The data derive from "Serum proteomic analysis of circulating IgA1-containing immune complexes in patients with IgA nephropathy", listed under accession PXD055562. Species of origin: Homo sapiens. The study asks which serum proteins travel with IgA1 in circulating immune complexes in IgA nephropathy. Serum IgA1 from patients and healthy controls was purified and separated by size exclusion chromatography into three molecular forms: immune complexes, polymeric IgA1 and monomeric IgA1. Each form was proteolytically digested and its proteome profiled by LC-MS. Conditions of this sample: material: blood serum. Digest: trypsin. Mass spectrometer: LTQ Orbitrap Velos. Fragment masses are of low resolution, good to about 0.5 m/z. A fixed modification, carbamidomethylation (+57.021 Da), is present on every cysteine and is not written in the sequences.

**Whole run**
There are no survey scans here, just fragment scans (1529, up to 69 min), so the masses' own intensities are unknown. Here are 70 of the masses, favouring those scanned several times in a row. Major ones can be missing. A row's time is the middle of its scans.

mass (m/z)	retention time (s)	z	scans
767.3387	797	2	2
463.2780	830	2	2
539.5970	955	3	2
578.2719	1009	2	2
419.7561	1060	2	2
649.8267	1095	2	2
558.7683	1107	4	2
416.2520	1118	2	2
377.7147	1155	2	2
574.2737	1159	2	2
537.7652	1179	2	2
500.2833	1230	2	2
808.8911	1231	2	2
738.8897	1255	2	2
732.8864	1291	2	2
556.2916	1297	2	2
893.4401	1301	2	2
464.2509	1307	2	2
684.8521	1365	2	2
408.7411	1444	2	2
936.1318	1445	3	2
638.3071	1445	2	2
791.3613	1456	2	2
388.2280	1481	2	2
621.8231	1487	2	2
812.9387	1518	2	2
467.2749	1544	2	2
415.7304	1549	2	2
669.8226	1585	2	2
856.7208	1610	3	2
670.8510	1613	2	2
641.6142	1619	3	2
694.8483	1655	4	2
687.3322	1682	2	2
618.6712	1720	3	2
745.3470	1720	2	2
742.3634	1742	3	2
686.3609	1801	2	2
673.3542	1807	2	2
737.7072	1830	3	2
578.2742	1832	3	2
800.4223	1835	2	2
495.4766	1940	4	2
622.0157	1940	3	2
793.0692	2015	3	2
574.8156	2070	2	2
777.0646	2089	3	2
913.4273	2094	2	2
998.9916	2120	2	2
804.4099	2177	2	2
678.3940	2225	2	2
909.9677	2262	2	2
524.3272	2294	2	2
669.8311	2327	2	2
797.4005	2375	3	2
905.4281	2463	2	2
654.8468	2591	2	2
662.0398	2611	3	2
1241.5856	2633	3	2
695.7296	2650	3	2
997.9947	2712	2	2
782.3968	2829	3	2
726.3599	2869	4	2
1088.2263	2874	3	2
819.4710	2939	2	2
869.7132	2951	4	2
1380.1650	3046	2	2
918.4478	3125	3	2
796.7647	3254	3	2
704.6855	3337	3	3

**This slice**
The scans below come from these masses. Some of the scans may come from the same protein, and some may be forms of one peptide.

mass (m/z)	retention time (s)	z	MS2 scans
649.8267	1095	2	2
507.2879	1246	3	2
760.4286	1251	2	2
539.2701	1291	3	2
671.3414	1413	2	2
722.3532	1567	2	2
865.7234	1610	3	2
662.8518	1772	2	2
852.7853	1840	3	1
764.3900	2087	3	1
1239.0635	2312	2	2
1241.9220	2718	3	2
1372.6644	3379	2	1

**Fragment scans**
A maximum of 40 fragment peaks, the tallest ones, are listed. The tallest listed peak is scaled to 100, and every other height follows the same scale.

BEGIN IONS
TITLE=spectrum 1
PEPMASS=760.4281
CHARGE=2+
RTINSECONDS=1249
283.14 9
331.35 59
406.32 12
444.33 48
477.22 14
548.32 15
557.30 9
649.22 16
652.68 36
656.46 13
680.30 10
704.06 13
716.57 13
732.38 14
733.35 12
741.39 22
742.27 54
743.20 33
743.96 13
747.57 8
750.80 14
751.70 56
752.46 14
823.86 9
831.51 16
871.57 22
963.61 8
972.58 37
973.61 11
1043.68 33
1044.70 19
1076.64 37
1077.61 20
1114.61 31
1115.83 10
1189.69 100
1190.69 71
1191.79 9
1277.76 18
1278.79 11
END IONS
Peak labels:
331.35  y3 +PSK
444.33  y4 +L
557.30  y5 +L
656.46  y6 +V
871.57  y8 +SQ
972.58  y9 +T
1043.68  y10 +A
1114.61  y11 +A
1277.76  y12 +Y
406.32  b4
477.22  b5 +A
548.32  b6 +A
649.22  b7 +T
963.61  b10 +SQV
1076.64  b11 +L
1189.69  b12 +L
751.70  precursor-H2O++
973.61  y9 iso1
1044.70  y10 iso1
1077.61  b11 iso1
1190.69  b12 iso1
1278.79  y12 iso1
Putative peptide: GGKYAATSQVLLPSK
Estimated probability: 0.99
Source protein: Immunoglobulin heavy constant mu (IGHM, P01871) (or a close relative)

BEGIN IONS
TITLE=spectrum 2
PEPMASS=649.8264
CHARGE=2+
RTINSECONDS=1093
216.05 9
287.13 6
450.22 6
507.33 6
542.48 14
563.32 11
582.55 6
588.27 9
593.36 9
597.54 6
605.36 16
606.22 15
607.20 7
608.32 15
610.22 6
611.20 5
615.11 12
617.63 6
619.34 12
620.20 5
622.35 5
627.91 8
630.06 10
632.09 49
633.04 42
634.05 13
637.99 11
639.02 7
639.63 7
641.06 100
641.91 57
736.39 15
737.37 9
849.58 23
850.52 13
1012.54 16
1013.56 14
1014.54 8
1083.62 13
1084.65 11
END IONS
Peak labels:
608.32  y5
736.39  y6 +Q
849.58  y7 +L
1012.54  y8 +Y
1083.62  y9 +A
542.48  y9++
216.05  b2 +NT
287.13  b3 +A
450.22  b4 +Y
563.32  b5 +L
641.06  precursor-H2O++
737.37  y6 iso1
850.52  y7 iso1
1084.65  y9 iso1
Putative peptide: NTAYLQM[Oxidation]NSLK
Estimated probability: 0.99
Source protein: Immunoglobulin heavy variable 3-73 (IGHV3-73, A0A0B4J1V6)

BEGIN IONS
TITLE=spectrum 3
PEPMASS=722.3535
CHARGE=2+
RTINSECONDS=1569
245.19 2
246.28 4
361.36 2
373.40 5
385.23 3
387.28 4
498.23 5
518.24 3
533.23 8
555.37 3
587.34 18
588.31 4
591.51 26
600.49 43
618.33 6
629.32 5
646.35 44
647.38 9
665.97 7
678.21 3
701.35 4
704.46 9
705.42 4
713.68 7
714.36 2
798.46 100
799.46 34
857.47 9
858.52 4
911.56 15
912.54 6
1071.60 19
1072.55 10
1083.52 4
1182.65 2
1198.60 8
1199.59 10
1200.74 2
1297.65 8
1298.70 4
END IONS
Peak labels:
246.28  y2 +VK
361.36  y3 +D
587.34  y5 +PE
701.35  y6 +N
798.46  y7 +P
911.56  y8 +L
1071.60  y9 +C
1199.59  y10 +Q
600.49  y10++
665.97  y11++ +M
245.19  b2 +LM
373.40  b3 +Q
533.23  b4 +C
646.35  b5 +L
857.47  b7 +PN
1083.52  b9 +PE
1198.60  b10 +D
1297.65  b11 +V
1182.65  y10-NH3
591.51  y10-H2O++
629.32  b5-NH3
618.33  a5
588.31  y5 iso1
647.38  b5 iso1
799.46  y7 iso1
858.52  b7 iso1
912.54  y8 iso1
1072.55  y9 iso1
1200.74  y10 iso1
1298.70  b11 iso1
Putative peptide: LMQCLPNPEDVK
Estimated probability: 0.99
Source protein: C4b-binding protein alpha chain (C4BPA, P04003)

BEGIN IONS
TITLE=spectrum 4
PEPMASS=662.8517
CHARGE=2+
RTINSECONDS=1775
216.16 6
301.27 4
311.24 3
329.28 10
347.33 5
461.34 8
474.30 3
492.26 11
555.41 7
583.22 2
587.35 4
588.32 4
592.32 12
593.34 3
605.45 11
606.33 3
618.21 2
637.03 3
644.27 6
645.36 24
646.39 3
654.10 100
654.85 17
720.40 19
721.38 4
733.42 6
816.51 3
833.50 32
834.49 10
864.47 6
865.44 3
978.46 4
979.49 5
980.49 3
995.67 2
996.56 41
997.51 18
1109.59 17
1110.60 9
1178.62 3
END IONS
Peak labels:
347.33  y3 +SLK
461.34  y4 +N
592.32  y5 +M
720.40  y6 +Q
833.50  y7 +L
996.56  y8 +Y
1109.59  y9 +L
555.41  y9++
216.16  b2 +NT
492.26  b4 +LY
605.45  b5 +L
733.42  b6 +Q
864.47  b7 +M
1178.62  b10 +NSL
816.51  y7-NH3
979.49  y8-NH3
311.24  b3-H2O
474.30  b4-H2O
587.35  b5-H2O
301.27  a3
329.28  b3 or y3-H2O
654.10  precursor-H2O++
593.34  y5 iso1
606.33  b5 iso1
721.38  y6 iso1
834.49  y7 iso1
865.44  b7 iso1
980.49  y8-NH3 iso1
997.51  y8 iso1
1110.60  y9 iso1
Putative peptide: NTLYLQMNSLK
Estimated probability: 0.99
Source protein: Immunoglobulin heavy variable 3-15 (IGHV3-15, A0A0B4J1V0)

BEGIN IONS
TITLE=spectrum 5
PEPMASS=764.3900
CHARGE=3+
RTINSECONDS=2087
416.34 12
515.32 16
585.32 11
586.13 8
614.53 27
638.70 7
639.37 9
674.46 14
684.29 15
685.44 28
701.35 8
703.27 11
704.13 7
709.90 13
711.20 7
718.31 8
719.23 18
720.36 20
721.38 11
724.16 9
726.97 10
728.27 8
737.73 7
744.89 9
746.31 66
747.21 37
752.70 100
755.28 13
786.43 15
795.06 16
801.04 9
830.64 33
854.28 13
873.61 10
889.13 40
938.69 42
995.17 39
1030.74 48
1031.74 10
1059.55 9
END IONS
Peak labels:
416.34  y4
515.32  y5 +V
614.53  y6 +V
685.44  y7 +A
786.43  y8 +T
873.61  y9 +S
638.70  b12++
709.90  b14++ +AA
889.13  b18++
938.69  b19++ +V
995.17  b20++ +I
1030.74  b21++ +A
795.06  b16-H2O++
830.64  b17-H2O++
674.46  b6 or b13++
Putative peptide: AFLEVNEEGSEAAASTAVVIAGR
Estimated probability: 0.90
Source protein: Antithrombin-III (SERPINC1, P01008)

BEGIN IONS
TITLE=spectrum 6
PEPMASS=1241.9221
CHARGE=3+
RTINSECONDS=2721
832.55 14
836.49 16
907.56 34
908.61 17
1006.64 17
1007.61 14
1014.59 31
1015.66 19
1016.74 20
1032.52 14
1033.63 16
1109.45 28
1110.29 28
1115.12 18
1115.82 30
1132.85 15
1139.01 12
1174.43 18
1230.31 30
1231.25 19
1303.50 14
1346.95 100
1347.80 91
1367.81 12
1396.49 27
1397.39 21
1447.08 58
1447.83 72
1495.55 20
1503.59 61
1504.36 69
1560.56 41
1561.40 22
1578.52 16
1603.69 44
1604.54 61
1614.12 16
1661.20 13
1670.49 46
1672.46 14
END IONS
Peak labels:
836.49  y7
907.56  y8 +A
1006.64  y9 +V
1016.74  y18++
1109.45  y19++ +W
1174.43  y20++ +E
1303.50  y22++ +EE
1346.95  y23++ +S
1396.49  y24++ +V
1447.08  y25++ +T
1503.59  y26++ +L
1603.69  y28++ +SI
1115.12  y29+++ +H
832.55  b7
1032.52  b9 +TV
1230.31  b21++
1014.59  b9-H2O
1504.36  b26-H2O++
908.61  y8 iso1
1007.61  y9 iso1
1015.66  b9-H2O iso1
Putative peptide: YFAHSILTVSEEEWNTGETYTCVVAHEALPNR
Estimated probability: 0.90
Source protein: Immunoglobulin heavy constant mu (IGHM, P01871)

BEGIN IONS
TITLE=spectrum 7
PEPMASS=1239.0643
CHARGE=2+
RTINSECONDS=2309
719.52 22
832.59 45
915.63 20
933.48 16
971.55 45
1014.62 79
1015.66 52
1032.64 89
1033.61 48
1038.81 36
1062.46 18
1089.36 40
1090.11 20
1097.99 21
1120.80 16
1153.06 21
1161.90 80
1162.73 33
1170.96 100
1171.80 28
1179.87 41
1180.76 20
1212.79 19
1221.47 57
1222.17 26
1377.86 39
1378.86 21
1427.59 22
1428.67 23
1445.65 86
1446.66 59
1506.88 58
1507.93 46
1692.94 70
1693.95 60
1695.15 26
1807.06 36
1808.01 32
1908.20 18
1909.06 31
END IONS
Peak labels:
971.55  y8
1445.65  y12
719.52  b6
832.59  b7 +L
933.48  b8 +T
1032.64  b9 +V
1377.86  b12 +SEE
1506.88  b13 +E
1692.94  b14 +W
1807.06  b15 +N
1908.20  b16 +T
1179.87  b20++
1427.59  y12-H2O
1428.67  y12-NH3
915.63  b8-H2O
1014.62  b9-H2O
1015.66  b9-H2O iso1
1033.61  b9 iso1
1378.86  b12 iso1
1446.66  y12 iso1
1507.93  b13 iso1
1693.95  b14 iso1
1808.01  b15 iso1
Putative peptide: YFAHSILTVSEEEWNTGETYT
Estimated probability: 0.99
Source protein: Immunoglobulin heavy constant mu (IGHM, P01871)

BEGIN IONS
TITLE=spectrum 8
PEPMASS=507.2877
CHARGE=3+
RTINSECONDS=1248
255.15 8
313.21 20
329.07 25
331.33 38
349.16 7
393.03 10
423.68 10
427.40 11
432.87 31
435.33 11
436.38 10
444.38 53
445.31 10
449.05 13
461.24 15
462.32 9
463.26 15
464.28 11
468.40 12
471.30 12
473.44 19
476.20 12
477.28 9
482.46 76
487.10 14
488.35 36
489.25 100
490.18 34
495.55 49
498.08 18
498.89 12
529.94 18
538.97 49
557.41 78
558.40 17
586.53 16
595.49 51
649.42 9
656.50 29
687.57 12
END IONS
The same neutral mass as scan 1, in a different charge state and at about the same time. The peaks in common include scan 1's b7, y3, y4, y5 and y6.
Peak labels:
331.33  y3 +PSK
444.38  y4 +L
557.41  y5 +L
656.50  y6 +V
393.03  y7++ +Q
487.10  y9++ +TS
488.35  y14+++
649.42  b7
432.87  b9++ +SQ
482.46  b10++ +V
538.97  b11++ +L
595.49  b12++ +L
687.57  b14++ +PS
313.21  y3-H2O
427.40  y4-NH3 or y8-H2O++
445.31  y4 iso1
558.40  y5 iso1
Putative peptide: GGKYAATSQVLLPSK
Estimated probability: 0.99
Source protein: Immunoglobulin heavy constant mu (IGHM, P01871) (or a close relative)

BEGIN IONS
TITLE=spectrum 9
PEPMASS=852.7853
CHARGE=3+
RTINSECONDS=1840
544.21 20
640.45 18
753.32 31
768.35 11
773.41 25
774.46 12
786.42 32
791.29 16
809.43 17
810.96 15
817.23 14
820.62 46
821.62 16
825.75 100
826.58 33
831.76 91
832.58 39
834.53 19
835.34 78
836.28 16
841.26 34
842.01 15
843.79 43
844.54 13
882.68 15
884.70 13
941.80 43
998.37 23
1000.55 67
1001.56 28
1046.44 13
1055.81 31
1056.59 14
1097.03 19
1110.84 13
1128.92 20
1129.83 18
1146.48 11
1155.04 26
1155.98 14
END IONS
Peak labels:
1000.55  y9
820.62  y15++
884.70  y16++ +K
941.80  y17++ +N
998.37  y18++ +I
1055.81  y19++ +D
753.32  y20+++ +M[Oxidation]
786.42  y21+++ +V
1155.04  b21++
544.21  b5-H2O
1128.92  y20++ or y10
1001.56  y9 iso1
Putative peptide: EAVM[Oxidation]DINKPGPLFKPENGLLETK
Estimated probability: 0.90
Source protein: Vitamin K-dependent protein S (PROS1, P07225)

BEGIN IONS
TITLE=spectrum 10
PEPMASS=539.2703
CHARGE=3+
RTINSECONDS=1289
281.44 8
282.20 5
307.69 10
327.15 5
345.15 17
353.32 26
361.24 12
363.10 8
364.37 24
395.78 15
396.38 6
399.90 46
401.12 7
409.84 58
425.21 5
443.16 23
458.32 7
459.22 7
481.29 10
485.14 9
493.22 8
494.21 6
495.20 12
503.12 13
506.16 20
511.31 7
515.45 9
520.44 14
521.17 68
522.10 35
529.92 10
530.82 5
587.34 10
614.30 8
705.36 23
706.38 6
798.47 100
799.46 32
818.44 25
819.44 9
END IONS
Against scan 3, the neutral mass is about 172.10 Da heavier. The peaks in common include that scan's y3, y5 and y7. Moved by the same mass: scan 3's b4 to 705.36 (b5 here), b5 to 818.44 (b6 here).
Peak labels:
361.24  y3 +DVK
587.34  y5 +PE
798.47  y7 +PN
399.90  y7++
705.36  b5
353.32  b5++
818.44  b6 +L
409.84  b6++
458.32  b7++ +P
515.45  b8++ +N
706.38  b5 iso1
799.46  y7 iso1
819.44  b6 iso1
Putative peptide: RLM[Oxidation]QCLPNPEDVK
Estimated probability: 0.90
Source protein: C4b-binding protein alpha chain (C4BPA, P04003)

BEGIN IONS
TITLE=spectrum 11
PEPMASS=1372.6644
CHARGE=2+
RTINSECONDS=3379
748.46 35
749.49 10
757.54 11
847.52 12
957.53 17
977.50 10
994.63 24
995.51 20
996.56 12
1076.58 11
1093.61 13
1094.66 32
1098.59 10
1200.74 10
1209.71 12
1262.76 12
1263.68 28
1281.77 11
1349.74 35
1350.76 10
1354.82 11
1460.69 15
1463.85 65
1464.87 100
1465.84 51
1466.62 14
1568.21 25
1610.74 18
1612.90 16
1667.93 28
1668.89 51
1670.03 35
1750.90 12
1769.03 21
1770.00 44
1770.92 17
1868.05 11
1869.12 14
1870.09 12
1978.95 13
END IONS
Peak labels:
748.46  y5
847.52  y6 +V
994.63  y7 +F
1093.61  y8 +V
1463.85  y12
1667.93  y14 +GF
1769.03  y15 +T
1868.05  y16 +V
1076.58  b10
1464.87  b14
977.50  y7-NH3
1750.90  y15-H2O
957.53  b9-H2O
1349.74  b13-H2O
1262.76  b12-H2O or y10-NH3
749.49  y5 iso1
995.51  y7 iso1
1350.76  b13-H2O iso1
1465.84  b14 iso1
1869.12  y16 iso1
Putative peptide: ESATITCLVTGFSPADVFVQWMQR via the M+1 peak
Estimated probability: 0.75
Other possibilities: another sequence or form (prob. 0.25)
Source protein: Immunoglobulin heavy constant mu (IGHM, P01871) (or a close relative), if the peptide is right

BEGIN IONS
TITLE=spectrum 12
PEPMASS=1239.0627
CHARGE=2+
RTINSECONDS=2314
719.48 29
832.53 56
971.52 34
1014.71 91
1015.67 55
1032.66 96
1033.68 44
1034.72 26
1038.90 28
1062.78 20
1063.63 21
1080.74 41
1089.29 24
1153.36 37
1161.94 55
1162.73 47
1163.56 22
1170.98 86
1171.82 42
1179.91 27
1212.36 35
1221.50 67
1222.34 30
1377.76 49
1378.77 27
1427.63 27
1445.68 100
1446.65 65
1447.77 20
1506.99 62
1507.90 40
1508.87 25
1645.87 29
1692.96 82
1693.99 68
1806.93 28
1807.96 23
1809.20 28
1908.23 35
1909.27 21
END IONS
The same precursor as scan 7 and at about the same time. The peaks in common include scan 7's b7, b9, b12, b14, b15, b20++, y8 and y12.
Peak labels:
971.52  y8
1445.68  y12
1645.87  y14 +TV
719.48  b6
832.53  b7 +L
1032.66  b9 +TV
1377.76  b12 +SEE
1692.96  b14 +EW
1806.93  b15 +N
1179.91  b20++
1427.63  y12-H2O
1014.71  b9-H2O
1089.29  b19-H2O++
1015.67  b9-H2O iso1
1033.68  b9 iso1
1378.77  b12 iso1
1446.65  y12 iso1
1693.99  b14 iso1
1807.96  b15 iso1
Putative peptide: YFAHSILTVSEEEWNTGETYT
Estimated probability: 0.90
Source protein: Immunoglobulin heavy constant mu (IGHM, P01871)

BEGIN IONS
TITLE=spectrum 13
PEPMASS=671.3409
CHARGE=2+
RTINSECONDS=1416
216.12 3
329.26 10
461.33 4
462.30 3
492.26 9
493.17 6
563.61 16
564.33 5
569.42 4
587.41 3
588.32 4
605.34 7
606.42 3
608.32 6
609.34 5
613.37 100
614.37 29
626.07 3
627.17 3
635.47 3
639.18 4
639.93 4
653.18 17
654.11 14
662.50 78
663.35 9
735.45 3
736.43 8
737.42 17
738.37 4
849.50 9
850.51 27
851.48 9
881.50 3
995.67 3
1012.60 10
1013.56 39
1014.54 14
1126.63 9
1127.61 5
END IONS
Relative to scan 4, this peptide measures about 16.98 Da heavier. Shared peaks include scan 4's b2, b4, b5 and y4. Moved by the same mass: scan 4's b7 to 881.50, y6 to 737.42, y7 to 850.51, y8 to 1013.56, y9 to 1126.63.
Peak labels:
461.33  y4
608.32  y5 +M[Oxidation]
737.42  y6 +Q[Deamidated]
850.51  y7 +L
1013.56  y8 +Y
1126.63  y9 +L
216.12  b2 +NT
329.26  b3 +L
492.26  b4 +Y
605.34  b5 +L
881.50  b7 +Q[Deamidated]M[Oxidation]
587.41  b5-H2O
588.32  b5-NH3
662.50  precursor-H2O++
606.42  b5 iso1
738.37  y6 iso1
851.48  y7 iso1
1014.54  y8 iso1
1127.61  y9 iso1
Putative peptide: NTLYLQ[Deamidated]M[Oxidation]NSLK
Estimated probability: 0.65
Other possibilities: NTLYLQM[Oxidation]N[Deamidated]SLK (prob. 0.35)
Positional isomers that this scan does not fully resolve.
Source protein: Immunoglobulin heavy variable 3-15 (IGHV3-15, A0A0B4J1V0)

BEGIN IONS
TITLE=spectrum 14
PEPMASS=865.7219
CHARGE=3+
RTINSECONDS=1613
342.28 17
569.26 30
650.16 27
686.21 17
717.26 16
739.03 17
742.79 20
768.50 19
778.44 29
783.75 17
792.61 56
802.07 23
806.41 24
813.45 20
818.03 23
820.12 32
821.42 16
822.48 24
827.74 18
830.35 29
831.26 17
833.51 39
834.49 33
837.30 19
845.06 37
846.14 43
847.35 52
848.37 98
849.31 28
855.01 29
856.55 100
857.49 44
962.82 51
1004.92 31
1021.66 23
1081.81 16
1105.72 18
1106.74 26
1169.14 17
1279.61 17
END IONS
Peak labels:
569.26  y4
833.51  y6 +TY
847.35  y14++
1021.66  y17++ +TM[Oxidation]T
342.28  b3 +NQV
1279.61  b11
1004.92  b18-H2O++
Putative peptide: NQVVLTM[Oxidation]TNM[Oxidation]DPVDTATYYCAR
Estimated probability: 0.90
Source protein: Immunoglobulin heavy variable 2-70D (IGHV2-70D, A0A0C4DH43) (or a close relative)

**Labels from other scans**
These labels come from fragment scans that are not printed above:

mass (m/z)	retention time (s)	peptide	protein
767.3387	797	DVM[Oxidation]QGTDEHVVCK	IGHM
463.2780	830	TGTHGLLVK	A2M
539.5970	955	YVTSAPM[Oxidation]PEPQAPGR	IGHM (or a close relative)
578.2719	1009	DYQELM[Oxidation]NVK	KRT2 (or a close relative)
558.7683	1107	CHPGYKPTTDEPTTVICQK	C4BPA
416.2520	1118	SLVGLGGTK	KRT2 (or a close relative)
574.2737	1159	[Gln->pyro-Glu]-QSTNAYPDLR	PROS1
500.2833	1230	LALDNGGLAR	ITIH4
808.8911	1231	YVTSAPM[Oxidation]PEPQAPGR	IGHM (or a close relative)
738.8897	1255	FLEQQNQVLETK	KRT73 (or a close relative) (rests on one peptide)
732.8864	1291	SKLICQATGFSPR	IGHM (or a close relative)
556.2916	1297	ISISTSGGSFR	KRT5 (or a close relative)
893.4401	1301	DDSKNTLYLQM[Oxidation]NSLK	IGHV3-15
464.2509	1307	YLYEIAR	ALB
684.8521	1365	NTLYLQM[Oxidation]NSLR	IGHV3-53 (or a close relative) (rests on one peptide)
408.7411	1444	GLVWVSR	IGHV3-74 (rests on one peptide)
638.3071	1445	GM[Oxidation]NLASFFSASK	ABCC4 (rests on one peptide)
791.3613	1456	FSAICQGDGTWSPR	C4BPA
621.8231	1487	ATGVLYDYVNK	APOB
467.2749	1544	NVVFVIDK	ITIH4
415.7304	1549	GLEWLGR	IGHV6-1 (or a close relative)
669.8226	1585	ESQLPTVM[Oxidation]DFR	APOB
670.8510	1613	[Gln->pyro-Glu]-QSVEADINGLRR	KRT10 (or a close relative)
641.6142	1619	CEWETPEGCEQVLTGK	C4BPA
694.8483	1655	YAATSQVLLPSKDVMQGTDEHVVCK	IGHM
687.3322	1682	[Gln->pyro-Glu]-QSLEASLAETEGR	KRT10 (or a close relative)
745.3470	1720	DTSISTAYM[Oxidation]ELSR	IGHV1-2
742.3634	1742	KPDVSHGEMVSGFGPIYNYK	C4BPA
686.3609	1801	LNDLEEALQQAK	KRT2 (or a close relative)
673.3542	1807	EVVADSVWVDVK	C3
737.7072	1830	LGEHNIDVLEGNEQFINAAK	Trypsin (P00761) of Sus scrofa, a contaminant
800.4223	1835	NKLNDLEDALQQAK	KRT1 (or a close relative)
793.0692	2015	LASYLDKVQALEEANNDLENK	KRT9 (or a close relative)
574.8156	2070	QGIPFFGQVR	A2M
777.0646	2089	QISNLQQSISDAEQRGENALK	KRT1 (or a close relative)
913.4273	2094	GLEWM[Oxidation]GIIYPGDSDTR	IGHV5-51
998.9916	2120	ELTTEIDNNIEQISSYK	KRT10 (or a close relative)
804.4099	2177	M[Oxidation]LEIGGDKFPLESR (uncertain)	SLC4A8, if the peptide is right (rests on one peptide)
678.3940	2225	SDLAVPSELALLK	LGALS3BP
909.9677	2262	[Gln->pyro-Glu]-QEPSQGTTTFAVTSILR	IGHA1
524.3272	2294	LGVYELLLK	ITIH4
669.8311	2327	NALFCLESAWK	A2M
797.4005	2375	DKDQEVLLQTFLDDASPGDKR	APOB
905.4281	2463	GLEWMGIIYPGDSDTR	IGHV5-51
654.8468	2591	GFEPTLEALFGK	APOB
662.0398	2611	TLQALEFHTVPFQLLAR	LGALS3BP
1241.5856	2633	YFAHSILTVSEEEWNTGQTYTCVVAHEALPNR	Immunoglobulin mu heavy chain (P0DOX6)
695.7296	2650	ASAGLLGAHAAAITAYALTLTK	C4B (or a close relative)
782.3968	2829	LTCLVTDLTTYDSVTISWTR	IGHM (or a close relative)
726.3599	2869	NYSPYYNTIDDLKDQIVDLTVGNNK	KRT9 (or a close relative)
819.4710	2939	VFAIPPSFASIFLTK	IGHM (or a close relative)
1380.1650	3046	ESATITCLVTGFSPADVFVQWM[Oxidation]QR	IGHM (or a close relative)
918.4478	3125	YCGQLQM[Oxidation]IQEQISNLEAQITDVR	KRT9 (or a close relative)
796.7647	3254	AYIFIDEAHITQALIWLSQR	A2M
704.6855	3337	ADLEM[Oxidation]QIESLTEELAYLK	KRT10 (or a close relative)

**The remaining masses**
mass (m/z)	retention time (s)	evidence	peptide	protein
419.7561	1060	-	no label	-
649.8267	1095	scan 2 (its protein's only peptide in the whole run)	NTAYLQM[Oxidation]NSLK	IGHV3-73 (rests on one peptide)
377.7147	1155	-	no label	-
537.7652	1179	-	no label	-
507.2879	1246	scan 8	GGKYAATSQVLLPSK	IGHM (or a close relative)
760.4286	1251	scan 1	GGKYAATSQVLLPSK	IGHM (or a close relative)
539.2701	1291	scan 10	RLM[Oxidation]QCLPNPEDVK	C4BPA
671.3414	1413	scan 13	NTLYLQ[Deamidated]M[Oxidation]NSLK (site uncertain)	IGHV3-15
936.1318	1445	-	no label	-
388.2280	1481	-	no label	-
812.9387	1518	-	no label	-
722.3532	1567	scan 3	LMQCLPNPEDVK	C4BPA
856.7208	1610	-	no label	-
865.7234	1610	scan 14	NQVVLTM[Oxidation]TNM[Oxidation]DPVDTATYYCAR	IGHV2-70D (or a close relative)
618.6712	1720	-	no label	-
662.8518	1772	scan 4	NTLYLQMNSLK	IGHV3-15
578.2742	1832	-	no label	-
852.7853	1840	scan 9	EAVM[Oxidation]DINKPGPLFKPENGLLETK	PROS1
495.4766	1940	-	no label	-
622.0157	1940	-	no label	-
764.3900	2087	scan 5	AFLEVNEEGSEAAASTAVVIAGR	SERPINC1
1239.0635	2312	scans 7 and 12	YFAHSILTVSEEEWNTGETYT	IGHM
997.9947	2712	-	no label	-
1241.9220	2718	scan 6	YFAHSILTVSEEEWNTGETYTCVVAHEALPNR	IGHM
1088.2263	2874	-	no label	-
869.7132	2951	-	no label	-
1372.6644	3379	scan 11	ESATITCLVTGFSPADVFVQWMQR via the M+1 peak (uncertain)	IGHM (or a close relative), if the peptide is right

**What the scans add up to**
- Scans 1, 6, 7, 8 and 12: 3 peptides of Immunoglobulin heavy constant mu (IGHM, P01871). These scans cover residues 62-76 and 392-423 of its 474 residues. 1 of the peptides could also come from a close relative. Scan 11 may belong here too.
- Scans 3 and 10: 2 peptides of C4b-binding protein alpha chain (C4BPA, P04003). These scans cover residues 554-566 of its 597 residues.